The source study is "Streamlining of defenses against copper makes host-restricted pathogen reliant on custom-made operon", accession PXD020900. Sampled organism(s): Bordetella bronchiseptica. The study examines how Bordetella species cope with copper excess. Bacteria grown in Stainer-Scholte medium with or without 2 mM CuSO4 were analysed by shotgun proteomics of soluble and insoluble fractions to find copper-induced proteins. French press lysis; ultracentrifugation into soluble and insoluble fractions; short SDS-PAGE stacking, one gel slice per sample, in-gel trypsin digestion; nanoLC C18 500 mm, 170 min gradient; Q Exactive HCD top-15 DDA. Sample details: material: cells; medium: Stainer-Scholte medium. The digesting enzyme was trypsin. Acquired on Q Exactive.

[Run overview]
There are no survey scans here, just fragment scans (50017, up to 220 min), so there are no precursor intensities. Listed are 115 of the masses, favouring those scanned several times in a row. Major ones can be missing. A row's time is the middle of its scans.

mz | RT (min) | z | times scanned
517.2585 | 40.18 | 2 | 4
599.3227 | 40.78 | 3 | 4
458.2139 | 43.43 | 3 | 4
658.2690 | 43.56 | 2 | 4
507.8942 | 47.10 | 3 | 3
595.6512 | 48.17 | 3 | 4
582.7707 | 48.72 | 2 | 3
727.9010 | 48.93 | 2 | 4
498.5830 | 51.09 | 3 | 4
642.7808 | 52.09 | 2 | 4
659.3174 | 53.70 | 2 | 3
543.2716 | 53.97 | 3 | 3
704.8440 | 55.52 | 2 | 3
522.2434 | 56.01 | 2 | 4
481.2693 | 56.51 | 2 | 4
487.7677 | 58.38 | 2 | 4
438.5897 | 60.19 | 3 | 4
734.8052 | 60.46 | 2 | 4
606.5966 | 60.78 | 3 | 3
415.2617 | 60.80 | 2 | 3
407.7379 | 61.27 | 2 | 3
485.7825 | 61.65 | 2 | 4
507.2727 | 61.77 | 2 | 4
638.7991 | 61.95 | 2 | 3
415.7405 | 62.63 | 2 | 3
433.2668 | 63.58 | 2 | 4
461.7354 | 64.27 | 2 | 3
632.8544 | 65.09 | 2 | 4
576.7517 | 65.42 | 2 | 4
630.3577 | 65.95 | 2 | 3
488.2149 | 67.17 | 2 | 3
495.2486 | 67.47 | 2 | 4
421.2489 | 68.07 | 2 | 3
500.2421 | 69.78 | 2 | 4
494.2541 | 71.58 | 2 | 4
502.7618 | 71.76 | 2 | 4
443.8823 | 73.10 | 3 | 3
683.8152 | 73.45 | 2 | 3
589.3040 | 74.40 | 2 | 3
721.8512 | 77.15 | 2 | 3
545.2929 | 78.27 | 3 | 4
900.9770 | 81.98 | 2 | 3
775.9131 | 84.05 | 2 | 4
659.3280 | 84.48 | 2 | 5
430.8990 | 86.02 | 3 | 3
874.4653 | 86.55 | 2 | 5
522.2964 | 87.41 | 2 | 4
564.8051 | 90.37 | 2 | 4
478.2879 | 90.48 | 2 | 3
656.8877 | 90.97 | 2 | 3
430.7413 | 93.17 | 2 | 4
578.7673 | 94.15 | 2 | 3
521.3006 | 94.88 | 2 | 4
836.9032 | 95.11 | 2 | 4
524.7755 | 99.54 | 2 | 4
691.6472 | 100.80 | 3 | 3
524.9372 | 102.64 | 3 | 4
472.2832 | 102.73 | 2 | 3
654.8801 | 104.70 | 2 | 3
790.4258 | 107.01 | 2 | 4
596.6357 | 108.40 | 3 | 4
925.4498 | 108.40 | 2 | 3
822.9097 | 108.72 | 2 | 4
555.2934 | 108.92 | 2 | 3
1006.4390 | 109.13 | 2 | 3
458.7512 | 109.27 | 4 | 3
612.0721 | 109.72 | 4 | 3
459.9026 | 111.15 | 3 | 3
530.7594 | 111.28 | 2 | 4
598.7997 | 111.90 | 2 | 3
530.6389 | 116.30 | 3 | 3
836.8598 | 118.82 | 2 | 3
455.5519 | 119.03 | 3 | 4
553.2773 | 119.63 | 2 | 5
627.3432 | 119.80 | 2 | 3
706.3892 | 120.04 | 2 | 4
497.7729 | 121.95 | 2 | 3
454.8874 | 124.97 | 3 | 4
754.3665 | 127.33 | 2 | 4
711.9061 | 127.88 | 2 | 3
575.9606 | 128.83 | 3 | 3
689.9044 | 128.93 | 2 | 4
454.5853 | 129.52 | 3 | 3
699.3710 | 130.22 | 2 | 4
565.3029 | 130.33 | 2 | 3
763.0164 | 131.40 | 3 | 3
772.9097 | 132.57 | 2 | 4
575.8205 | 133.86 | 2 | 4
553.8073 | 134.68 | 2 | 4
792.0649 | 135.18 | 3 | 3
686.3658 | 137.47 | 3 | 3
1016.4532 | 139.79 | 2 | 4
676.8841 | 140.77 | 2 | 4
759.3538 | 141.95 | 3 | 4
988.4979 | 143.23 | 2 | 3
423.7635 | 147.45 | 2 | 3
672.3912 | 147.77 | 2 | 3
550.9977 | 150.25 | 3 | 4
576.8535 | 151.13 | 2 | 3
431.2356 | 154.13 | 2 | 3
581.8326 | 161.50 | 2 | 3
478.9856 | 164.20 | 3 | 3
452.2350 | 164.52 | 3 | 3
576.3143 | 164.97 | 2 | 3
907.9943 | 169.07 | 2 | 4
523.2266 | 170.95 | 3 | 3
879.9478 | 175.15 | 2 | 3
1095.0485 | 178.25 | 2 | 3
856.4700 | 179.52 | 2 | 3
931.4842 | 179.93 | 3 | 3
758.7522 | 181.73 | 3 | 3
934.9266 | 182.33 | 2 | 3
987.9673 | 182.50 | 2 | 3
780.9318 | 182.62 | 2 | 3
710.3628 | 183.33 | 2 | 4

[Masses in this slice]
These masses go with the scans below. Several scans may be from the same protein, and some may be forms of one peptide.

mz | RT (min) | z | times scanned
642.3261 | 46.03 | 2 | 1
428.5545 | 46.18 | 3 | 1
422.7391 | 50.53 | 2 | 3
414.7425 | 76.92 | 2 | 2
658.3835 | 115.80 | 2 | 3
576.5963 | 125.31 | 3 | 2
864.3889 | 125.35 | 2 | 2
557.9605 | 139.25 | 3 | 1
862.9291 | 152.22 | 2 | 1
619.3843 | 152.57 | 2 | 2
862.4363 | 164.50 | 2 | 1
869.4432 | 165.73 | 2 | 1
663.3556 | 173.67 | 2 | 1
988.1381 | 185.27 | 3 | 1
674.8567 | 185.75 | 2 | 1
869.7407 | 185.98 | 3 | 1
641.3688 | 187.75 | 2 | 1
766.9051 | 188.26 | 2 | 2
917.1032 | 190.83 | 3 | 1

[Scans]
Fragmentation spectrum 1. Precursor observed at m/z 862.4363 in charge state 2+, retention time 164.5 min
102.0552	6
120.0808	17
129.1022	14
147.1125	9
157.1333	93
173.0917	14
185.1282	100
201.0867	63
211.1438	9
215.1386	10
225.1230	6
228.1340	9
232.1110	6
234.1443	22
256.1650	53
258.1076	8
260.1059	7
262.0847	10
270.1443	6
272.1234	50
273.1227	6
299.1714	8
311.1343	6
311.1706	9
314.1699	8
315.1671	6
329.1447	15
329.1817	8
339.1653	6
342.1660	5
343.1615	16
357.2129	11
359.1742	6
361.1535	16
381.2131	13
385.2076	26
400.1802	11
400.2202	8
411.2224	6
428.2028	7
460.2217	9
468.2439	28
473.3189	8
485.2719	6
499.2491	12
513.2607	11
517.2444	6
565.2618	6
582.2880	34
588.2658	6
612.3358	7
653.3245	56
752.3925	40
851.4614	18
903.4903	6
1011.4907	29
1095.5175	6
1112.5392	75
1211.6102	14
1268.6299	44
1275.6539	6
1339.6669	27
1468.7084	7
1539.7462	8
Matched peaks: imm. E = 102.0552 | imm. F = 120.0808 | y1-H2O = 129.1022 | y1 = 147.1125 | a2 = 157.1333 | int. AE-CO = 173.0917 | b2 = 185.1282 | int. AE = 201.0867 | int. AGV = 228.1340 | int. C(+57.02)V-CO = 232.1110 | y2 = 234.1443 | b3 = 256.1650 | int. EAG = 258.1076 | int. C(+57.02)V = 260.1059 | int. TC(+57.02) = 262.0847 | int. AEA = 272.1234 | int. IAE = 314.1699 | int. AEAG = 329.1447 | int. AGVT = 329.1817 | a4 = 357.2129 | int. C(+57.02)VV = 359.1742 | int. VTC(+57.02) = 361.1535 | y3 = 381.2131 | b4 = 385.2076 | int. VTC(+57.02)V = 460.2217 | y4 = 468.2439 | a6 = 485.2719 | b6 = 513.2607 | y5-NH3 = 565.2618 | y5 = 582.2880 | b7 = 612.3358 | y6 = 653.3245 | y7 = 752.3925 | y8 = 851.4614 | y9 = 1011.4907 | y10-NH3 = 1095.5175 | y10 = 1112.5392 | y11 = 1211.6102 | y12 = 1268.6299 | y13 = 1339.6669 | y14 = 1468.7084 | y15 = 1539.7462
Peptide call: AIAEAGVTC(+57.02)VVANSFSK (99%)
Source protein: Aromatic-amino-acid transaminase TyrB (tyrB, A0ABR4RGW2)

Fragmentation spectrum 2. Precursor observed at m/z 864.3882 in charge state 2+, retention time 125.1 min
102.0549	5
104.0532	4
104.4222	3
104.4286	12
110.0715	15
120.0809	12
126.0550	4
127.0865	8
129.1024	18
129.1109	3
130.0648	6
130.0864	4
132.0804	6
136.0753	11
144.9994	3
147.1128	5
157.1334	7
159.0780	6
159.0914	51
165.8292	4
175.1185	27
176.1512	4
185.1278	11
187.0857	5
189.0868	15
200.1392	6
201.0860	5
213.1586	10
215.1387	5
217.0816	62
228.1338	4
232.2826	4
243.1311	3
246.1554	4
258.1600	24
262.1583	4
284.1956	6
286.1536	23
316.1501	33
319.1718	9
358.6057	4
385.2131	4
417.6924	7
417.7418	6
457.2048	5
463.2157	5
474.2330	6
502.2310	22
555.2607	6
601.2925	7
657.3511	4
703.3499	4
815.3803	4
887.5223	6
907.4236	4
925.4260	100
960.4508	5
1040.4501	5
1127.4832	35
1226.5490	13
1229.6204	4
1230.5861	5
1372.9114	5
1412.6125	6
Matched peaks: imm. E = 102.0549 | imm. H = 110.0715 | imm. W = 159.0914 | y1 = 175.1185 | a2 = 189.0868 | b2 = 217.0816 | int. VW-CO = 258.1600 | int. VW = 286.1536 | b3 = 316.1501 | y7^2+ = 463.2157 | a4 = 474.2330 | b4 = 502.2310 | y4 = 555.2607 | b5 = 601.2925 | y7-H2O = 907.4236 | y7 = 925.4260 | y8 = 1040.4501 | y9 = 1127.4832 | y10 = 1226.5490
Peptide call: SEVWVSDPSWENHR (99%)
Source protein: Aromatic-amino-acid transaminase TyrB (tyrB, A0ABR4RGW2)

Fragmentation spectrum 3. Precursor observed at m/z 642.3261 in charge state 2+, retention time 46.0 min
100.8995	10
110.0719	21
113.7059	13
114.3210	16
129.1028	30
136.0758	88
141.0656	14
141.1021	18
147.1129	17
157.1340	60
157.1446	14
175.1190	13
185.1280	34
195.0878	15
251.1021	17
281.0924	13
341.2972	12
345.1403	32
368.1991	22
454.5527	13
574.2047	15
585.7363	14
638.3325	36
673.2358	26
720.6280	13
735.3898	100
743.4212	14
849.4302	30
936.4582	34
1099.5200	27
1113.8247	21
Matched peaks: imm. H = 110.0719 | imm. Y = 136.0758 | a2 = 157.1340 | y1 = 175.1190 | b2 = 185.1280 | int. HG = 195.0878 | int. YS = 251.1021 | y7^2+ = 368.1991 | y6 = 638.3325 | y7 = 735.3898 | y8 = 849.4302 | y9 = 936.4582 | y10 = 1099.5200
Peptide call: AIYSNPPTHGAR (99%)
Source protein: Aromatic-amino-acid transaminase TyrB (tyrB, A0ABR4RGW2)

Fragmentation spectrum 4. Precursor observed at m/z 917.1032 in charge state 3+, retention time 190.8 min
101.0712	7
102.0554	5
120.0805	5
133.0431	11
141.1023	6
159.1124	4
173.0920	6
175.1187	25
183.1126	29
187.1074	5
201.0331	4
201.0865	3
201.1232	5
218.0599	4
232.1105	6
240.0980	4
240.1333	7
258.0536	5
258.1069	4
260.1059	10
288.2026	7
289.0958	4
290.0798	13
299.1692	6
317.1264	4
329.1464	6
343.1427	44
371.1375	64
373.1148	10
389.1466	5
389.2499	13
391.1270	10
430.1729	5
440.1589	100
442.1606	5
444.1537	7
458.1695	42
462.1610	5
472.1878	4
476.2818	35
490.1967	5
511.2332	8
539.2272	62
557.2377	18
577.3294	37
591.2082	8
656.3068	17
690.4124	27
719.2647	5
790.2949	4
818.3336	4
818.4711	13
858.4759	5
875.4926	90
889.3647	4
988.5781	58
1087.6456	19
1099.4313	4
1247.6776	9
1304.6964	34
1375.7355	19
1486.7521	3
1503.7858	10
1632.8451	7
Matched peaks: imm. Q = 101.0712 | imm. E = 102.0554 | imm. C(cam) = 133.0431 | int. SV-CO = 159.1124 | int. TA = 173.0920 | y1 = 175.1187 | int. LS-H2O = 183.1126 | int. SV = 187.1074 | b2 = 201.0331 | int. AE = 201.0865 | int. LS = 201.1232 | int. GC(+57.02) = 218.0599 | int. VC(+57.02)-CO = 232.1105 | int. EQ-H2O = 240.0980 | b3 = 258.0536 | int. EQ = 258.1069 | int. VC(+57.02) = 260.1059 | y2 = 288.2026 | int. AGC(+57.02) = 289.0958 | int. C(+57.02)E = 290.0798 | int. LGQ = 299.1692 | int. GC(+57.02)V = 317.1264 | int. AEQ = 329.1464 | a4 = 343.1427 | b4 = 371.1375 | int. C(+57.02)ET-H2O = 373.1148 | int. VC(+57.02)E = 389.1466 | y3 = 389.2499 | int. C(+57.02)ET = 391.1270 | a5 = 430.1729 | b5-H2O = 440.1589 | b5 = 458.1695 | int. C(+57.02)ETA = 462.1610 | y4 = 476.2818 | int. VC(+57.02)ET = 490.1967 | b6-H2O = 539.2272 | b6 = 557.2377 | y5 = 577.3294 | b7 = 656.3068 | y6 = 690.4124 | y7 = 818.4711 | y8 = 875.4926 | y9 = 988.5781 | y10 = 1087.6456 | y11 = 1247.6776 | y12 = 1304.6964 | y13 = 1375.7355 | y14-NH3 = 1486.7521 | y14 = 1503.7858 | y15 = 1632.8451
Peptide call: C(+39.99)GGLSVVC(+57.02)ETAEQAGC(+57.02)VLGQLTSTIR (70%)
Source protein: Aromatic-amino-acid transaminase TyrB (tyrB, A0ABR4RGW2), if the peptide is right

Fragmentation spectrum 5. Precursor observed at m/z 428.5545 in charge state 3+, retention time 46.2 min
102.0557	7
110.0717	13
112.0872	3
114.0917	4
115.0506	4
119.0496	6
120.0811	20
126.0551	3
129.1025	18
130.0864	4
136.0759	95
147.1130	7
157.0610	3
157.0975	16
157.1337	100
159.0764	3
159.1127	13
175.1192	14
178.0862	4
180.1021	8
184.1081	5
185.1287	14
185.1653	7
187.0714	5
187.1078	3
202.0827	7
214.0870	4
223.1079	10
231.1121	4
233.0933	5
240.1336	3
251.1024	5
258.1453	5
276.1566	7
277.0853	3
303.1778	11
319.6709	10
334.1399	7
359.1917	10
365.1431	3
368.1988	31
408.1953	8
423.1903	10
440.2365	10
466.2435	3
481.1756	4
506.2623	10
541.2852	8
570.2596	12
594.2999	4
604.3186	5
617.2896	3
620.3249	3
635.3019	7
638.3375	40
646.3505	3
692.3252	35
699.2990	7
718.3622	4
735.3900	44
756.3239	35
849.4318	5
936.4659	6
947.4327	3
The same neutral mass as scan 3, in a different charge state and at about the same time. The peaks in common include that scan's b2, y1, y6, y7, y7^2+, y8 and y9.
Matched peaks: imm. H = 110.0717 | imm. R-NH3 = 112.0872 | imm. Y = 136.0759 | a2 = 157.1337 | y1 = 175.1192 | b2 = 185.1287 | int. SN = 202.0827 | int. YS-CO = 223.1079 | int. YS-H2O = 233.0933 | int. YS = 251.1024 | y3 = 303.1778 | y6^2+ = 319.6709 | y7-H2O^2+ = 359.1917 | int. YSN = 365.1431 | y7^2+ = 368.1988 | y4 = 440.2365 | y5 = 541.2852 | y6-H2O = 620.3249 | y6 = 638.3375 | y7-NH3 = 718.3622 | y7 = 735.3900 | y8 = 849.4318 | y9 = 936.4659
Peptide call: AIYSNPPTHGAR (99%)
Source protein: Aromatic-amino-acid transaminase TyrB (tyrB, A0ABR4RGW2)
Probable second peptide in the scan: VGEFM(+15.99)EK/2 at m/z 428.20, with y1 = 147.1130 | b2 = 157.0975 | y2 = 276.1566 | y3 = 423.1903 | y4 = 570.2596 | y5 = 699.2990 | y6 = 756.3239

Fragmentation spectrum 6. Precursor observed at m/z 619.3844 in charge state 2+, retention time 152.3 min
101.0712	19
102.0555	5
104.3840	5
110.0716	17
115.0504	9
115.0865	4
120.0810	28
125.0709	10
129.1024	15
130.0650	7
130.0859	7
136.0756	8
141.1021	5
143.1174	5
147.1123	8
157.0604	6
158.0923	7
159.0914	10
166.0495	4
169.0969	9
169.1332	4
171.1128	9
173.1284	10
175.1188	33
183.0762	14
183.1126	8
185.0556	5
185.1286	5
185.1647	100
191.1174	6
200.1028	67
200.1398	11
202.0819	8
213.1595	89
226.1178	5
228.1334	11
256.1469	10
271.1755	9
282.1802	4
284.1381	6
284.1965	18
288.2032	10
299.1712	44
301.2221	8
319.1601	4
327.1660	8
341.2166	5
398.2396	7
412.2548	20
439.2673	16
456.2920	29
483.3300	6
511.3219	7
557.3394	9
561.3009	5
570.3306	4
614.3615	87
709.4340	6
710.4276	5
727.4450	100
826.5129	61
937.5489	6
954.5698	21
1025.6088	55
Matched peaks: imm. Q = 101.0712 | int. PA-CO = 141.1021 | int. VA-CO = 143.1174 | y1-NH3 = 158.0923 | int. PA = 169.0969 | int. VA = 171.1128 | y1 = 175.1188 | int. AL = 185.1286 | a2 = 185.1647 | int. AQ = 200.1028 | int. QV-CO = 200.1398 | b2 = 213.1595 | int. QV = 228.1334 | y2-NH3 = 271.1755 | int. PAL = 282.1802 | b3 = 284.1965 | y2 = 288.2032 | y6-NH3^2+ = 299.1712 | int. GTPA = 327.1660 | int. QVL = 341.2166 | int. VAQV = 398.2396 | b4 = 412.2548 | y4-NH3 = 439.2673 | y4 = 456.2920 | a5 = 483.3300 | b5 = 511.3219 | y5 = 557.3394 | y6 = 614.3615 | y7-H2O = 709.4340 | y7 = 727.4450 | y8 = 826.5129 | y9-NH3 = 937.5489 | y9 = 954.5698 | y10 = 1025.6088
Peptide call: IVAQVLGTPALR (99%)
Source protein: Aromatic-amino-acid transaminase TyrB (tyrB, A0ABR4RGW2)

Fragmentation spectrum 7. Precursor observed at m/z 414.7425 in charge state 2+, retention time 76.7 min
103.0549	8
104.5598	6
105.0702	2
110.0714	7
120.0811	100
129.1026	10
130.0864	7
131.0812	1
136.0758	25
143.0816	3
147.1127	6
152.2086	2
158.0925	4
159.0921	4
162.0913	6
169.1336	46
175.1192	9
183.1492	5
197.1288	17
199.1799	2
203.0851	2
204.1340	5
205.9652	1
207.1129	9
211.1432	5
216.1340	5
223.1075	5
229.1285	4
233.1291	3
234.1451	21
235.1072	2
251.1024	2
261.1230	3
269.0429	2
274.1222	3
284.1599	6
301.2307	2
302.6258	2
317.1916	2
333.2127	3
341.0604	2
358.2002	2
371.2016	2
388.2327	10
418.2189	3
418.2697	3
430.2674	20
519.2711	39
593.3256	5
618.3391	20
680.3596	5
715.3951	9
Matched peaks: y1-NH3 = 158.0925 | y1 = 175.1192 | a2 = 183.1492 | b2 = 211.1432 | y2-NH3 = 229.1285 | int. MAA = 274.1222 | y3 = 317.1916 | y7^2+ = 358.2002 | y4-NH3 = 371.2016 | y4 = 388.2327 | y5 = 519.2711 | y6 = 618.3391 | y7 = 715.3951
Peptide call: IPVMAAAR (99%)
Source protein: Aromatic-amino-acid transaminase TyrB (tyrB, A0ABR4RGW2)
Probable second peptide in the scan: FSYPVSK/2 at m/z 414.22, with y1 = 147.1127 | y2 = 234.1451 | b2 = 235.1072 | y3 = 333.2127 | y4 = 430.2674 | y5 = 593.3256 | y6 = 680.3596

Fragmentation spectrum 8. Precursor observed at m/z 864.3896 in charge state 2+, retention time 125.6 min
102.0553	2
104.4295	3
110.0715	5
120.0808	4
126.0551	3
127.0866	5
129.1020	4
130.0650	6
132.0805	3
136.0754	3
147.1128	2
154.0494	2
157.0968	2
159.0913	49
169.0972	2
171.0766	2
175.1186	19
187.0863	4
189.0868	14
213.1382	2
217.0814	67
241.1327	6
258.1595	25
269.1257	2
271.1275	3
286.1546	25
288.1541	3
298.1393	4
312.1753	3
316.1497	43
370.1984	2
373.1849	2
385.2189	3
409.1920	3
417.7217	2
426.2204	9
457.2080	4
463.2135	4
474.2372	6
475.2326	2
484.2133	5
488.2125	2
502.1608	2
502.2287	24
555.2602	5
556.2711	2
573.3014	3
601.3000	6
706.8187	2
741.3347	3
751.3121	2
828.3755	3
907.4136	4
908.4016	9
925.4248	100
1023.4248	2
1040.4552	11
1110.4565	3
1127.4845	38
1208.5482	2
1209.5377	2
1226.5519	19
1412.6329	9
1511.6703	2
Same precursor as scan 2. Shared peaks include scan 2's b5, y1, y4, y7, y7^2+, y8, y9 and y10.
Matched peaks: imm. E = 102.0553 | imm. H = 110.0715 | imm. W = 159.0913 | y1 = 175.1186 | a2 = 189.0868 | b2 = 217.0814 | int. VW-CO = 258.1595 | int. VW = 286.1546 | a3 = 288.1541 | b3-H2O = 298.1393 | y2 = 312.1753 | b3 = 316.1497 | int. WVS = 373.1849 | y3-NH3 = 409.1920 | y3 = 426.2204 | y7^2+ = 463.2135 | a4 = 474.2372 | b4-H2O = 484.2133 | int. WVSD = 488.2125 | b4 = 502.2287 | y4 = 555.2602 | a5 = 573.3014 | b5 = 601.3000 | y11^2+ = 706.8187 | y5 = 741.3347 | int. PSWENH = 751.3121 | y6 = 828.3755 | y7-H2O = 907.4136 | y7-NH3 = 908.4016 | y7 = 925.4248 | y8-NH3 = 1023.4248 | y8 = 1040.4552 | y9-NH3 = 1110.4565 | y9 = 1127.4845 | y10-H2O = 1208.5482 | y10 = 1226.5519 | y11 = 1412.6329
Peptide call: SEVWVSDPSWENHR (99%)
Source protein: Aromatic-amino-acid transaminase TyrB (tyrB, A0ABR4RGW2)

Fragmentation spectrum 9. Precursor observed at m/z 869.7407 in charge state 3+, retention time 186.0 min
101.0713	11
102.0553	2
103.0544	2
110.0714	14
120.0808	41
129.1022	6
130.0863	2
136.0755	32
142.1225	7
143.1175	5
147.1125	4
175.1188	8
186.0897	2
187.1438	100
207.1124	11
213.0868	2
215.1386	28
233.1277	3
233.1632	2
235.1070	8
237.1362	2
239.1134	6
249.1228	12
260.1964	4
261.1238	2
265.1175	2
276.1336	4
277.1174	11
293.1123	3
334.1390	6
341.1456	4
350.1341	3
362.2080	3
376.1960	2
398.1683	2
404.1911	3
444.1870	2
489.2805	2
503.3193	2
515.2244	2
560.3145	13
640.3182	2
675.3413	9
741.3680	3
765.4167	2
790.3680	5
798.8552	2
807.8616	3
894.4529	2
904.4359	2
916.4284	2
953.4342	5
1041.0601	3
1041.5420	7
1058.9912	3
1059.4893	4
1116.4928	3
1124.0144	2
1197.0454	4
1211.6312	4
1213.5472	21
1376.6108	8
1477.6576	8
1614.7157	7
Matched peaks: imm. E = 102.0553 | imm. H = 110.0714 | imm. F = 120.0808 | imm. Y = 136.0755 | y1 = 175.1188 | a2 = 187.1438 | b2 = 215.1386 | int. YP-CO = 233.1277 | int. VH = 237.1362 | int. HT = 239.1134 | int. FE-CO = 249.1228 | int. YP = 261.1238 | int. TY = 265.1175 | int. AGF = 276.1336 | int. FE = 277.1174 | int. FEG = 334.1390 | b3 = 362.2080 | y5 = 489.2805 | y6 = 560.3145 | y7 = 675.3413 | y8 = 790.3680 | y14-H2O^2+ = 798.8552 | y14^2+ = 807.8616 | y9 = 953.4342 | y20^2+ = 1058.9912 | y20^2+ M+1 = 1059.4893 | y10 = 1116.4928 | y22^2+ = 1197.0454 | y11 = 1213.5472 | y12 = 1376.6108 | y13 = 1477.6576 | y14 = 1614.7157
Peptide call: TIFEGAGFAVHTYPYYDDASGGLR (99%)
Source protein: Aromatic-amino-acid transaminase TyrB (tyrB, A0ABR4RGW2)

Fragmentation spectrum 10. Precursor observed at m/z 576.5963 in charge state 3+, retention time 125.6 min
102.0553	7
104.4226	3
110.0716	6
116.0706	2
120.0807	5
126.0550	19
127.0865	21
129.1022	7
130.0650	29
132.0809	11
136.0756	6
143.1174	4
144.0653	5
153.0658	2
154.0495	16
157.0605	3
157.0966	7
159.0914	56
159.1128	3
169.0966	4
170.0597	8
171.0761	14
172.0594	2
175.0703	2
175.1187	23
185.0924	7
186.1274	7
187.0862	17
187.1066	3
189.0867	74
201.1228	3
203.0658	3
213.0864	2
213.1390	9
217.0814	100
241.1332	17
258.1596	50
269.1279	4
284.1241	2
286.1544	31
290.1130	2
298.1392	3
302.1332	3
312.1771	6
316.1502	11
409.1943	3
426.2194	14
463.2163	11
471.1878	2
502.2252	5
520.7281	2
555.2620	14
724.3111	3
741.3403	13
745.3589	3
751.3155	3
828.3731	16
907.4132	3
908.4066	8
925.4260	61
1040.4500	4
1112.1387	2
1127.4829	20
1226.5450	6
The same neutral mass as scan 8, in a different charge state and at about the same time. Recurring here: that scan's y4, y5, y6, y7, y7^2+, y8, y9 and y10.
Matched peaks: imm. E = 102.0553 | imm. H = 110.0716 | int. PS-CO = 157.0966 | imm. W = 159.0914 | int. VS-CO = 159.1128 | int. VS-H2O = 169.0966 | int. SD-CO = 175.0703 | y1 = 175.1187 | int. PS = 185.0924 | int. VS = 187.1066 | a2 = 189.0867 | int. SD = 203.0658 | int. DP = 213.0864 | b2 = 217.0814 | int. VW-CO = 258.1596 | y4-H2O^2+ = 269.1279 | int. VSD-H2O = 284.1241 | int. VW = 286.1544 | b3-H2O = 298.1392 | int. VSD = 302.1332 | y2 = 312.1771 | b3 = 316.1502 | y3-NH3 = 409.1943 | y3 = 426.2194 | y7^2+ = 463.2163 | b4 = 502.2252 | y8^2+ = 520.7281 | y4 = 555.2620 | y5-NH3 = 724.3111 | y5 = 741.3403 | int. PSWENH = 751.3155 | y6 = 828.3731 | y7-H2O = 907.4132 | y7-NH3 = 908.4066 | y7 = 925.4260 | y8 = 1040.4500 | y9 = 1127.4829 | y10 = 1226.5450
Peptide call: SEVWVSDPSWENHR (99%)
Source protein: Aromatic-amino-acid transaminase TyrB (tyrB, A0ABR4RGW2)

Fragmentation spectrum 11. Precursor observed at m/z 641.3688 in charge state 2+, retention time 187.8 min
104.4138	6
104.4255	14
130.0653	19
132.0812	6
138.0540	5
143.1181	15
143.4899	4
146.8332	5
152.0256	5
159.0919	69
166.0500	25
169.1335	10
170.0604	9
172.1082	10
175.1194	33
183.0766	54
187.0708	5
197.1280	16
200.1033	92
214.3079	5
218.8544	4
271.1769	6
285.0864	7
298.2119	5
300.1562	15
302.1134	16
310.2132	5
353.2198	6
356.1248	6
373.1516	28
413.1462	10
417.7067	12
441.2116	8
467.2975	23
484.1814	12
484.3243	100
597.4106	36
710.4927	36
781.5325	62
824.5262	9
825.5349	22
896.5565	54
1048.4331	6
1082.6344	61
Matched peaks: imm. W = 159.0919 | int. PV-CO = 169.1335 | a2 = 172.1082 | y1 = 175.1194 | b2-NH3 = 183.0766 | int. DA = 187.0708 | int. PV = 197.1280 | b2 = 200.1033 | y2-NH3 = 271.1769 | int. ALI = 298.2119 | int. DAL = 300.1562 | int. WD = 302.1134 | int. IPV = 310.2132 | int. WDA = 373.1516 | y4-NH3 = 467.2975 | b4-NH3 = 484.1814 | y4 = 484.3243 | y5 = 597.4106 | y6 = 710.4927 | y7 = 781.5325 | y8 = 896.5565 | y9 = 1082.6344
Peptide call: AQWDALIPVLR (99%)
Source protein: Aromatic-amino-acid transaminase TyrB (tyrB, A0ABR4RGW2)

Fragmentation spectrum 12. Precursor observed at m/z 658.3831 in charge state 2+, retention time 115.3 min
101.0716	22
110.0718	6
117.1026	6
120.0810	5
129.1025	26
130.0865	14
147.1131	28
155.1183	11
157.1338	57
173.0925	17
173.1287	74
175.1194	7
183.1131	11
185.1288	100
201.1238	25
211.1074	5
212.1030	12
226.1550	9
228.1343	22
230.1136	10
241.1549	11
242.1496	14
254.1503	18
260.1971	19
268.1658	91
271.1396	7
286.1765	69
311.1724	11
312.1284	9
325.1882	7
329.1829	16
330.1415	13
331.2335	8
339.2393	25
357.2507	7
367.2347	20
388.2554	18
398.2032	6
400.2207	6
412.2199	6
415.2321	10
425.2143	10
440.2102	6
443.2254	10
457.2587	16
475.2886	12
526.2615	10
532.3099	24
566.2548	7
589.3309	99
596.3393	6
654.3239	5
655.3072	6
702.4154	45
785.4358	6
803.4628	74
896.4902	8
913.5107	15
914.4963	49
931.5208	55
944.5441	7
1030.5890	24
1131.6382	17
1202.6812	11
Matched peaks: imm. Q = 101.0716 | y1-H2O = 129.1025 | y1-NH3 = 130.0865 | y1 = 147.1131 | a2 = 157.1338 | int. AT = 173.0925 | int. TV-CO = 173.1287 | int. TV-H2O = 183.1131 | b2 = 185.1288 | int. TV = 201.1238 | int. QT-H2O = 212.1030 | int. VQ = 228.1343 | int. QT = 230.1136 | int. GAL = 242.1496 | y2 = 260.1971 | b3-H2O = 268.1658 | b3 = 286.1765 | int. TVQ-H2O = 311.1724 | int. TVQ = 329.1829 | y3 = 331.2335 | b4-H2O = 367.2347 | y4 = 388.2554 | int. ATVQ = 400.2207 | y10-H2O^2+ = 457.2587 | y5 = 475.2886 | y6 = 532.3099 | y7 = 589.3309 | b6-H2O = 596.3393 | y8 = 702.4154 | y9 = 803.4628 | y10-H2O = 913.5107 | y10-NH3 = 914.4963 | y10 = 931.5208 | y11 = 1030.5890 | y12 = 1131.6382 | y13 = 1202.6812
Peptide call: IATVQTLGGSGALK (99%)
Source protein: Aromatic-amino-acid transaminase TyrB (tyrB, A0ABR4RGW2)

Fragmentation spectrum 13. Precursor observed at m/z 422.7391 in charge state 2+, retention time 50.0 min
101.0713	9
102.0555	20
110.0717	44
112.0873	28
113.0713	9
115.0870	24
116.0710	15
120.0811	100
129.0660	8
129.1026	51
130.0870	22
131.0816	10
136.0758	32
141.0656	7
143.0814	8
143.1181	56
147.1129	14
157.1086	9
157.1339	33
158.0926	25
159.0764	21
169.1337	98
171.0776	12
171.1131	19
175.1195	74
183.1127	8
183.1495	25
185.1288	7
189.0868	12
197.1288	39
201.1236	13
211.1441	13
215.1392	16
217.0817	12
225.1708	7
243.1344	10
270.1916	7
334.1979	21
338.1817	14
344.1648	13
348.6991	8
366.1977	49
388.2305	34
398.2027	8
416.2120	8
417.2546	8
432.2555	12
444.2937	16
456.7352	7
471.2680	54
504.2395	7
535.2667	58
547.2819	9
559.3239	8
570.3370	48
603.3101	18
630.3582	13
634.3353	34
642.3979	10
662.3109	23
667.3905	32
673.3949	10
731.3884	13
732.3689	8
Against scan 7, the neutral mass is about 15.99 Da heavier. Shared peaks include scan 7's b2, y1 and y4. Moved by the same mass, divided by the ion's charge: that scan's y5 to 535.2667, y6 to 634.3353, y7 to 731.3884, y7^2+ to 366.1977.
Matched peaks: imm. R-NH3 = 112.0873 | y1-H2O = 157.1086 | y1-NH3 = 158.0926 | y1 = 175.1195 | a2 = 183.1495 | b2 = 211.1441 | y7-CH4SO^2+ = 334.1979 | int. PVM(+15.99) = 344.1648 | y7^2+ = 366.1977 | y4 = 388.2305 | y5-CH4SO = 471.2680 | y5 = 535.2667 | y6-CH4SO = 570.3370 | y6 = 634.3353 | y7-CH4SO = 667.3905 | y7 = 731.3884
Peptide call: IPVM(+15.99)AAAR (99%)
Source protein: Aromatic-amino-acid transaminase TyrB (tyrB, A0ABR4RGW2)

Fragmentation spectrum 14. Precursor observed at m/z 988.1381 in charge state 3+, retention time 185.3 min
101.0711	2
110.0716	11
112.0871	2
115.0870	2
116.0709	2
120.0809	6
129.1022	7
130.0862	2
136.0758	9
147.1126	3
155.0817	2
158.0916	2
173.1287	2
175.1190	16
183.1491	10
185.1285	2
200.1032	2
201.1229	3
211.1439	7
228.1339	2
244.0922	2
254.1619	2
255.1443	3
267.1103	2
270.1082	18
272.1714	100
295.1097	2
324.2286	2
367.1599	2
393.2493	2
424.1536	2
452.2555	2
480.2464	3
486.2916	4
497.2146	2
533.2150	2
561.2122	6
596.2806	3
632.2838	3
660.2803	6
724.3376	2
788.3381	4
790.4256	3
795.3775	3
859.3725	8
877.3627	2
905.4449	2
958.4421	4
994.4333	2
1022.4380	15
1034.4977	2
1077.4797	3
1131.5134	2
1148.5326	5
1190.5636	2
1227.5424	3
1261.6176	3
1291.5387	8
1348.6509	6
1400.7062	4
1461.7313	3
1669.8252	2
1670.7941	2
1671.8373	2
Matched peaks: imm. Q = 101.0711 | imm. H = 110.0716 | imm. R-NH3 = 112.0871 | imm. F = 120.0809 | imm. Y = 136.0758 | int. PG = 155.0817 | y1-NH3 = 158.0916 | int. LS-CO = 173.1287 | y1 = 175.1190 | int. PI-CO = 183.1491 | int. QA = 200.1032 | int. LS = 201.1229 | int. PI = 211.1439 | int. VQ = 228.1339 | int. NE = 244.0922 | y2-H2O = 254.1619 | y2-NH3 = 255.1443 | int. EH = 267.1103 | int. PGD = 270.1082 | y2 = 272.1714 | b2 = 295.1097 | int. PIL = 324.2286 | int. PGDP = 367.1599 | b3 = 424.1536 | int. PGDPI = 480.2464 | b4-CH4SO = 497.2146 | a4 = 533.2150 | b4 = 561.2122 | b5-CH4SO = 596.2806 | a5 = 632.2838 | b5 = 660.2803 | b6-CH4SO = 724.3376 | b6 = 788.3381 | y6 = 790.4256 | b7-CH4SO = 795.3775 | b7 = 859.3725 | y7 = 905.4449 | b8-CH4SO = 958.4421 | b8 = 1022.4380 | y8 = 1034.4977 | y9-NH3 = 1131.5134 | y9 = 1148.5326 | b11-CH4SO = 1227.5424 | y10 = 1261.6176 | b11 = 1291.5387 | y11 = 1348.6509 | y12 = 1461.7313
Peptide call: M(+15.99)FEHVQAYPGDPILSLNEDFQKDPR (99%)
Source protein: Aromatic-amino-acid transaminase TyrB (tyrB, A0ABR4RGW2)

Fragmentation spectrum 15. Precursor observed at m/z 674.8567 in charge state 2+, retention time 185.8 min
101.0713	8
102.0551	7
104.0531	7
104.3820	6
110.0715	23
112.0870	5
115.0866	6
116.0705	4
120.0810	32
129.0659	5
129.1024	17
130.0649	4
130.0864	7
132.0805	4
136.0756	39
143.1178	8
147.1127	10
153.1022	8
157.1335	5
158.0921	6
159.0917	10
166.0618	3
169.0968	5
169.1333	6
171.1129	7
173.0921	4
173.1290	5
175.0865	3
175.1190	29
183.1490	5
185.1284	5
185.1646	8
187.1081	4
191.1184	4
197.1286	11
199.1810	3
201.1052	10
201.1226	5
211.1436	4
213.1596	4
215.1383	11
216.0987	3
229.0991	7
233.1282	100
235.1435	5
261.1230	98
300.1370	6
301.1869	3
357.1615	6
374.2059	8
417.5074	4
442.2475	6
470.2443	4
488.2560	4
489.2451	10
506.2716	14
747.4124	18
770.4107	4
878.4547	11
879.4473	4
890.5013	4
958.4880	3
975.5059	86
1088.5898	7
Matched peaks: int. AG-CO = 101.0713 | imm. M = 104.0531 | imm. R-NH3 = 112.0870 | int. AG = 129.0659 | imm. Y = 136.0756 | int. GL-CO = 143.1178 | y1-NH3 = 158.0921 | int. PA = 169.0968 | int. GL = 171.1129 | y1 = 175.1190 | int. LP-CO = 183.1490 | int. PM-CO = 201.1052 | int. LP = 211.1436 | int. PM = 229.0991 | a2 = 233.1282 | b2 = 261.1230 | int. PMA = 300.1370 | int. PMAG = 357.1615 | b3 = 374.2059 | int. PMAGL = 470.2443 | y9^2+ = 488.2560 | y4-NH3 = 489.2451 | y4 = 506.2716 | y7 = 747.4124 | y8 = 878.4547 | y9-NH3 = 958.4880 | y9 = 975.5059 | y10 = 1088.5898
Peptide call: PYLPMAGLPAYR (99%)
Source protein: Aromatic-amino-acid transaminase TyrB (tyrB, A0ABR4RGW2)

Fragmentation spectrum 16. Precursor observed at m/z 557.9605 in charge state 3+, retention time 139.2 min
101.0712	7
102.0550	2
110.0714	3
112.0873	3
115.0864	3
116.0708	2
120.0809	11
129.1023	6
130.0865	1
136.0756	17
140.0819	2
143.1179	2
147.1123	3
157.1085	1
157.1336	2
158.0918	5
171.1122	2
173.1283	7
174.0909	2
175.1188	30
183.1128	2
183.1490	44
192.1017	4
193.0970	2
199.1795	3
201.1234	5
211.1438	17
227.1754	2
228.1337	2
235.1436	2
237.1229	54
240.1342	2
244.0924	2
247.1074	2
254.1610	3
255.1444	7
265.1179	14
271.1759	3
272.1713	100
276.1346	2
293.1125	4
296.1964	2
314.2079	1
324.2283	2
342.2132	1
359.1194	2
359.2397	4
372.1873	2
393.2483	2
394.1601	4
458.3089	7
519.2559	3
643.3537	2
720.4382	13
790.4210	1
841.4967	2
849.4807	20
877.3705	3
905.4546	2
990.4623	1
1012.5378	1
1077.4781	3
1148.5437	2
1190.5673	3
Against scan 14, this peptide measures about 1290.53 Da lighter. Recurring here: scan 14's y1, y2, y6, y7 and y9.
Matched peaks: imm. Q = 101.0712 | imm. E = 102.0550 | imm. R-NH3 = 112.0873 | imm. F = 120.0809 | y1-H2O = 157.1085 | y1-NH3 = 158.0918 | int. LS-CO = 173.1283 | y1 = 175.1188 | int. LS-H2O = 183.1128 | a2 = 183.1490 | int. IL-CO = 199.1795 | int. LS = 201.1234 | b2 = 211.1438 | int. IL = 227.1754 | int. LN = 228.1337 | int. NE = 244.0924 | y2-H2O = 254.1610 | y2-NH3 = 255.1444 | y2 = 272.1713 | int. FQ = 276.1346 | int. ILS-H2O = 296.1964 | int. ILS = 314.2079 | b3 = 324.2283 | int. NED = 359.1194 | int. QKD = 372.1873 | b4-H2O = 393.2483 | int. DFQK = 519.2559 | y5 = 643.3537 | y6 = 790.4210 | y7 = 905.4546 | y9 = 1148.5437
Peptide call: PILSLNEDFQKDPR (99%)
Source protein: Aromatic-amino-acid transaminase TyrB (tyrB, A0ABR4RGW2)

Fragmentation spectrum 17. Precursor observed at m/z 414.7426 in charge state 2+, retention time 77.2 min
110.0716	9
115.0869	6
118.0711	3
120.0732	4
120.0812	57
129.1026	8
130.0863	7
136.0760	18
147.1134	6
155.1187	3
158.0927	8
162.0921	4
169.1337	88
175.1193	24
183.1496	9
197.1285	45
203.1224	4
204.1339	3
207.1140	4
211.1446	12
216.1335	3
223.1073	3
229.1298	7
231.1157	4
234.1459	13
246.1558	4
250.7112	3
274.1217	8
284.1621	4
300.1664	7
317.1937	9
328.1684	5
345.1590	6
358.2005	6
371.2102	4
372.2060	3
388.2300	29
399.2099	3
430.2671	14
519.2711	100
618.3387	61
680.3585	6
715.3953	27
The same precursor as scan 7. Shared peaks include that scan's b2, y1, y3, y4, y5, y6, y7 and y7^2+.
Matched peaks: y1-NH3 = 158.0927 | int. PV-CO = 169.1337 | y1 = 175.1193 | a2 = 183.1496 | int. PV = 197.1285 | int. VM-CO = 203.1224 | b2 = 211.1446 | y2-NH3 = 229.1298 | int. VM = 231.1157 | y2 = 246.1558 | int. MAA = 274.1217 | y3-NH3 = 300.1664 | y3 = 317.1937 | int. PVM = 328.1684 | int. MAAA = 345.1590 | y7^2+ = 358.2005 | y4 = 388.2300 | int. PVMA = 399.2099 | y5 = 519.2711 | y6 = 618.3387 | y7 = 715.3953
Peptide call: IPVMAAAR (99%)
Source protein: Aromatic-amino-acid transaminase TyrB (tyrB, A0ABR4RGW2)

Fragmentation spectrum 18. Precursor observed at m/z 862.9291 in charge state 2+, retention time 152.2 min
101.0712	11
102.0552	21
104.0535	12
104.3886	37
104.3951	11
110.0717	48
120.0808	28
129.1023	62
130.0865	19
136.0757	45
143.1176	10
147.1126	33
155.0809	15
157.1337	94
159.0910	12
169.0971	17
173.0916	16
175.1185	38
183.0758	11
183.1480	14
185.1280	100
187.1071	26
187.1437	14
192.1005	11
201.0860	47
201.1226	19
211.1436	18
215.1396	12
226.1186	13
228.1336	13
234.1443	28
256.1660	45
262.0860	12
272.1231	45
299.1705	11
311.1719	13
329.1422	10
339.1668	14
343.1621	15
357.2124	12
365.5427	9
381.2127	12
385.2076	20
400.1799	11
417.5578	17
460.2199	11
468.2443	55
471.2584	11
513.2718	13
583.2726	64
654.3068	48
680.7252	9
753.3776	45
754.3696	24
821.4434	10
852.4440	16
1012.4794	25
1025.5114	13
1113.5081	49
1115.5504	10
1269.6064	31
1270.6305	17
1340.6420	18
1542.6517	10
Against scan 1, the neutral mass is about 0.99 Da heavier. Shared peaks include that scan's b2, b3, b4, b6, y1, y2, y3 and y4. Moved by the same mass: that scan's y5 to 583.2726, y6 to 654.3068, y7 to 753.3776, y8 to 852.4440, y9 to 1012.4794.
Matched peaks: imm. E = 102.0552 | imm. F = 120.0808 | y1-H2O = 129.1023 | y1-NH3 = 130.0865 | y1 = 147.1126 | a2 = 157.1337 | int. AE-CO = 173.0916 | int. AE-H2O = 183.0758 | b2 = 185.1280 | int. AE = 201.0860 | int. VT = 201.1226 | int. AGV = 228.1336 | y2 = 234.1443 | b3 = 256.1660 | int. TC(+57.02) = 262.0860 | int. AEA = 272.1231 | int. AEAG = 329.1422 | a4 = 357.2124 | y3 = 381.2127 | b4 = 385.2076 | int. VTC(+57.02)V = 460.2199 | y4 = 468.2443 | b6 = 513.2718 | y5 = 583.2726 | y6 = 654.3068 | y7 = 753.3776 | y8 = 852.4440 | y9 = 1012.4794 | y12 = 1269.6064 | y13 = 1340.6420
Peptide call: AIAEAGVTC(+57.02)VVAN(+0.98)SFSK (99%)
Source protein: Aromatic-amino-acid transaminase TyrB (tyrB, A0ABR4RGW2)

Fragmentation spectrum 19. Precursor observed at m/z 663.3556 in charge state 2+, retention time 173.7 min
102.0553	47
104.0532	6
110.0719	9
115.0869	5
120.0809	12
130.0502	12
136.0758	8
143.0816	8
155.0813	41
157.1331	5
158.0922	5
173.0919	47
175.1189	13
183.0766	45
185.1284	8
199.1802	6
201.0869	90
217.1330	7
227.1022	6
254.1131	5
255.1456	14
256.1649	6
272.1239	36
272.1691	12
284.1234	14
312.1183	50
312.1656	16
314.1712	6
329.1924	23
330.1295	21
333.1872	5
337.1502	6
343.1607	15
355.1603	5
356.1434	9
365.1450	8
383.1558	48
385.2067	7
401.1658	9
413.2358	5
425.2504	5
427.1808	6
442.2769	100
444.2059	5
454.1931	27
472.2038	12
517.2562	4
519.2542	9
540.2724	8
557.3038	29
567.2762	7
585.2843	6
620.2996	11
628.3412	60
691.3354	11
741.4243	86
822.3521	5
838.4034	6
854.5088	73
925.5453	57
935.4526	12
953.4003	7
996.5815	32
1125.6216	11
Matched peaks: a1 = 102.0553 | int. AA-CO = 115.0869 | int. AA = 143.0816 | int. GP = 155.0813 | int. AL-CO = 157.1331 | y1-NH3 = 158.0922 | a2 = 173.0919 | y1 = 175.1189 | b2-H2O = 183.0766 | int. AL = 185.1284 | b2 = 201.0869 | int. AEA-H2O = 254.1131 | y2-NH3 = 255.1456 | int. AAL = 256.1649 | int. AEA = 272.1239 | y2 = 272.1691 | b3-H2O = 312.1183 | y3-NH3 = 312.1656 | y3 = 329.1924 | b3 = 330.1295 | int. AEAA = 343.1607 | b4-H2O = 383.1558 | int. EAAL = 385.2067 | b4 = 401.1658 | int. LLAD = 413.2358 | y4-NH3 = 425.2504 | y4 = 442.2769 | a5 = 444.2059 | b5-H2O = 454.1931 | b5 = 472.2038 | y5-NH3 = 540.2724 | y5 = 557.3038 | b6-H2O = 567.2762 | b6 = 585.2843 | y6 = 628.3412 | y7 = 741.4243 | y8 = 854.5088 | y9 = 925.5453 | y10 = 996.5815 | y11 = 1125.6216
Peptide call: EAEAALLADIGPR (99%)
Source protein: Aromatic-amino-acid transaminase TyrB (tyrB, A0ABR4RGW2)

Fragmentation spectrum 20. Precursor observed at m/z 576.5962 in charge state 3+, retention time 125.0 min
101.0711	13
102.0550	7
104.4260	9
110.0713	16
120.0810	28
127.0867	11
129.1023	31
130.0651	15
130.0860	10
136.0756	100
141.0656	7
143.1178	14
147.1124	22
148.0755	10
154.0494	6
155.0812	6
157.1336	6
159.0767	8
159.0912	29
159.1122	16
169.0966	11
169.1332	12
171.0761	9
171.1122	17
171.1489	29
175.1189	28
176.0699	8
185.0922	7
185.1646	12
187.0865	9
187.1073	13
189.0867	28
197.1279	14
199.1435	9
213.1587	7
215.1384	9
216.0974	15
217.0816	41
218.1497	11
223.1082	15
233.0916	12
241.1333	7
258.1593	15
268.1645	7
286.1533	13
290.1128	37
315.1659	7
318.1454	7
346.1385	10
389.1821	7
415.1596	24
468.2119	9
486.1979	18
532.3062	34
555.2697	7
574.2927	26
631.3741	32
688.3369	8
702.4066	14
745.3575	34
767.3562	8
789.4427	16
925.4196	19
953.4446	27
Same precursor as scan 10. Recurring here: scan 10's b2, y1, y4 and y7.
Matched peaks: imm. E = 102.0550 | imm. H = 110.0713 | imm. W = 159.0912 | y1 = 175.1189 | a2 = 189.0867 | b2 = 217.0816 | y4 = 555.2697 | b6 = 688.3369 | y7 = 925.4196
Peptide call: SEVWVSDPSWENHR (90%)
Source protein: Aromatic-amino-acid transaminase TyrB (tyrB, A0ABR4RGW2)

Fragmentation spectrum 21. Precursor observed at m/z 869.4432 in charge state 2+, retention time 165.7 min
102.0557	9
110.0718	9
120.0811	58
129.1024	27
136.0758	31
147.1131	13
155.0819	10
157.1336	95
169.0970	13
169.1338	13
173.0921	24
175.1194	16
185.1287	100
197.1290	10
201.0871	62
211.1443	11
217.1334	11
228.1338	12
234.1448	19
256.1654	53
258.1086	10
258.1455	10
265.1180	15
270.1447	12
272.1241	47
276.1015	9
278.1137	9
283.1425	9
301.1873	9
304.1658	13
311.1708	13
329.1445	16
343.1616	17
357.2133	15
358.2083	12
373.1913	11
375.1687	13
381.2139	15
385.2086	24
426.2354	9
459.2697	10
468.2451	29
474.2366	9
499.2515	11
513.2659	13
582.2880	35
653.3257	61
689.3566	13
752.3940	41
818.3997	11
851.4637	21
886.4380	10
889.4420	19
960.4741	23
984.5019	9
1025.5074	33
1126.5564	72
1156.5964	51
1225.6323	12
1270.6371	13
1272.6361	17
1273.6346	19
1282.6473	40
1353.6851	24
Against scan 1, this peptide measures about 14.01 Da heavier. The peaks in common include that scan's y1, y2, y3, y4, y5, y6, y7 and y8. Moved by the same mass: scan 1's y9 to 1025.5074, y10 to 1126.5564, y11 to 1225.6323, y12 to 1282.6473, y13 to 1353.6851.
Matched peaks: imm. E = 102.0557 | imm. F = 120.0811 | y1-H2O = 129.1024 | y1 = 147.1131 | a2 = 157.1336 | int. AE-CO = 173.0921 | b2 = 185.1287 | int. AE = 201.0871 | int. AGV = 228.1338 | y2 = 234.1448 | b3 = 256.1654 | int. EAG = 258.1086 | int. GVT = 258.1455 | int. AEA = 272.1241 | int. TC(+71.04) = 276.1015 | int. AEAG = 329.1445 | a4 = 357.2133 | int. C(+71.04)VV = 373.1913 | int. VTC(+71.04) = 375.1687 | y3 = 381.2139 | b4 = 385.2086 | y8^2+ = 426.2354 | y4 = 468.2451 | int. VTC(+71.04)V = 474.2366 | b6 = 513.2659 | y5 = 582.2880 | y6 = 653.3257 | y7 = 752.3940 | y8 = 851.4637 | y9 = 1025.5074 | y10 = 1126.5564 | b12 = 1156.5964 | y11 = 1225.6323 | b13 = 1270.6371 | y12 = 1282.6473 | y13 = 1353.6851
Peptide call: AIAEAGVTC(+71.04)VVANSFSK (90%)
Source protein: Aromatic-amino-acid transaminase TyrB (tyrB, A0ABR4RGW2)

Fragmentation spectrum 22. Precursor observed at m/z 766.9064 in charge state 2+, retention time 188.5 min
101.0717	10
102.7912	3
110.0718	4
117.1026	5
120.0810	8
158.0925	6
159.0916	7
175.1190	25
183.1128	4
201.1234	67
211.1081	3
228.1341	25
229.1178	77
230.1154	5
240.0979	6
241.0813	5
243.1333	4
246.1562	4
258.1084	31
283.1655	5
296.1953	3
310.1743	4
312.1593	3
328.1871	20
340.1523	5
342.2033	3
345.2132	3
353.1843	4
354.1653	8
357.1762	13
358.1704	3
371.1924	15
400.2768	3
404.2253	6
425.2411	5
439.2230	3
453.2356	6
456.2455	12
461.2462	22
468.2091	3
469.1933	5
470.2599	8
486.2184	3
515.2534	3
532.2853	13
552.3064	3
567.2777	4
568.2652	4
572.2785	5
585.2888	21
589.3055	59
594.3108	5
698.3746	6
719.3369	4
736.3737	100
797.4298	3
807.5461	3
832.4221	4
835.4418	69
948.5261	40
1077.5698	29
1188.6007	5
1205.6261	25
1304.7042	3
Matched peaks: imm. Q = 101.0717 | imm. F = 120.0810 | y1-NH3 = 158.0925 | y1 = 175.1190 | a2 = 201.1234 | b2-H2O = 211.1081 | int. VQ = 228.1341 | b2 = 229.1178 | int. SAA = 230.1154 | int. QE-H2O = 240.0979 | int. EL = 243.1333 | y2 = 246.1562 | int. QE = 258.1084 | b3-H2O = 310.1743 | b3 = 328.1871 | int. ELV = 342.2033 | int. QEL-H2O = 353.1843 | int. VQE = 357.1762 | int. QEL = 371.1924 | y4 = 404.2253 | b4-NH3 = 439.2230 | b4 = 456.2455 | y5 = 461.2462 | int. LVQE = 470.2599 | y6-NH3 = 515.2534 | y6 = 532.2853 | b5-H2O = 567.2777 | b5-NH3 = 568.2652 | y7-NH3 = 572.2785 | b5 = 585.2888 | y7 = 589.3055 | y12-H2O^2+ = 594.3108 | b6 = 698.3746 | y8 = 736.3737 | y9 = 835.4418 | y10 = 948.5261 | y11 = 1077.5698 | y12-NH3 = 1188.6007 | y12 = 1205.6261 | y13 = 1304.7042
Peptide call: DLVQELVFGAGSAAR (99%)
Source protein: Aromatic-amino-acid transaminase TyrB (tyrB, A0ABR4RGW2)

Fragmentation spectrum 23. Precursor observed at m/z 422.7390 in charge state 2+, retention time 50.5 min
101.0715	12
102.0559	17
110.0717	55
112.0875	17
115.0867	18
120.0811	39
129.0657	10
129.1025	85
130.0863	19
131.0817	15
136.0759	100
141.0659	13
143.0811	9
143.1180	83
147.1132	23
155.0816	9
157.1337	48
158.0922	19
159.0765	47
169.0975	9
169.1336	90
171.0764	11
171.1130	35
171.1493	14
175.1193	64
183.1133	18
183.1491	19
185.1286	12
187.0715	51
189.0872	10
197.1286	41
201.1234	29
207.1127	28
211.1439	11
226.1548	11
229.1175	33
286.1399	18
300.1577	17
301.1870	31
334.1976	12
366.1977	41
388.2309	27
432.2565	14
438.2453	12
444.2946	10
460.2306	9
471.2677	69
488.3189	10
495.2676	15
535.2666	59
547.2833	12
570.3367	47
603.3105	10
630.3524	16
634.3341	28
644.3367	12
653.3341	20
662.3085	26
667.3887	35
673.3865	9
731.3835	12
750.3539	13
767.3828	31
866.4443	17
The same precursor as scan 13. Shared peaks include scan 13's b2, y1, y4, y5, y6, y7 and y7^2+.
Matched peaks: imm. R-NH3 = 112.0875 | y1-NH3 = 158.0922 | y1 = 175.1193 | a2 = 183.1491 | b2 = 211.1439 | y7-CH4SO^2+ = 334.1976 | y7^2+ = 366.1977 | y4 = 388.2309 | y5-CH4SO = 471.2677 | y5 = 535.2666 | y6-CH4SO = 570.3367 | y6 = 634.3341 | y7-CH4SO = 667.3887 | y7 = 731.3835
Peptide call: IPVM(+15.99)AAAR (99%)
Source protein: Aromatic-amino-acid transaminase TyrB (tyrB, A0ABR4RGW2)
Probable second peptide in the scan: IDAVVNSAGHGPK/3 at m/z 422.23, with y1 = 147.1132 | b2 = 229.1175 | b3 = 300.1577 | y3 = 301.1870 | y4 = 438.2453 | y5 = 495.2676 | y7 = 653.3341 | y8 = 767.3828 | y9 = 866.4443

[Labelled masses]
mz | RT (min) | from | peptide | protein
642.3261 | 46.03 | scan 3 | AIYSNPPTHGAR | tyrB
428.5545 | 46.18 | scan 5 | AIYSNPPTHGAR | tyrB
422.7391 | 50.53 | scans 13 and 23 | IPVM(+15.99)AAAR | tyrB
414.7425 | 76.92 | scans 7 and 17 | IPVMAAAR | tyrB
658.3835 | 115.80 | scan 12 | IATVQTLGGSGALK | tyrB
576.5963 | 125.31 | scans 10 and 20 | SEVWVSDPSWENHR | tyrB
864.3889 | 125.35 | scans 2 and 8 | SEVWVSDPSWENHR | tyrB
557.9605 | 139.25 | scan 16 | PILSLNEDFQKDPR | tyrB
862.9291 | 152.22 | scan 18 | AIAEAGVTC(+57.02)VVAN(+0.98)SFSK | tyrB
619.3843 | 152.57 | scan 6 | IVAQVLGTPALR | tyrB
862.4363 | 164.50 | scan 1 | AIAEAGVTC(+57.02)VVANSFSK | tyrB
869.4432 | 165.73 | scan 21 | AIAEAGVTC(+71.04)VVANSFSK | tyrB
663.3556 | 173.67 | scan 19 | EAEAALLADIGPR | tyrB
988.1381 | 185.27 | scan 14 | M(+15.99)FEHVQAYPGDPILSLNEDFQKDPR | tyrB
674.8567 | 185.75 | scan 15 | PYLPMAGLPAYR | tyrB
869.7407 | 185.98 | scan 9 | TIFEGAGFAVHTYPYYDDASGGLR | tyrB
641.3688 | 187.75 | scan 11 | AQWDALIPVLR | tyrB
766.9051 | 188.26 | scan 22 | DLVQELVFGAGSAAR | tyrB
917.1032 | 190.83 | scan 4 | C(+39.99)GGLSVVC(+57.02)ETAEQAGC(+57.02)VLGQLTSTIR (uncertain) | tyrB, if the peptide is right

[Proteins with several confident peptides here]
- Scans 1, 2, 3, 5, 6, 7, 8, 9, 10, 11, 12, 13, 14, 15, 16, 17, 18, 19, 20, 21, 22 and 23: 13 peptides of Aromatic-amino-acid transaminase TyrB (tyrB, A0ABR4RGW2). These scans cover residues 1-25, 43-90, 95-108, 121-158, 192-202, 230-246 and 281-304 of its 399 residues. Scan 4 may belong here too.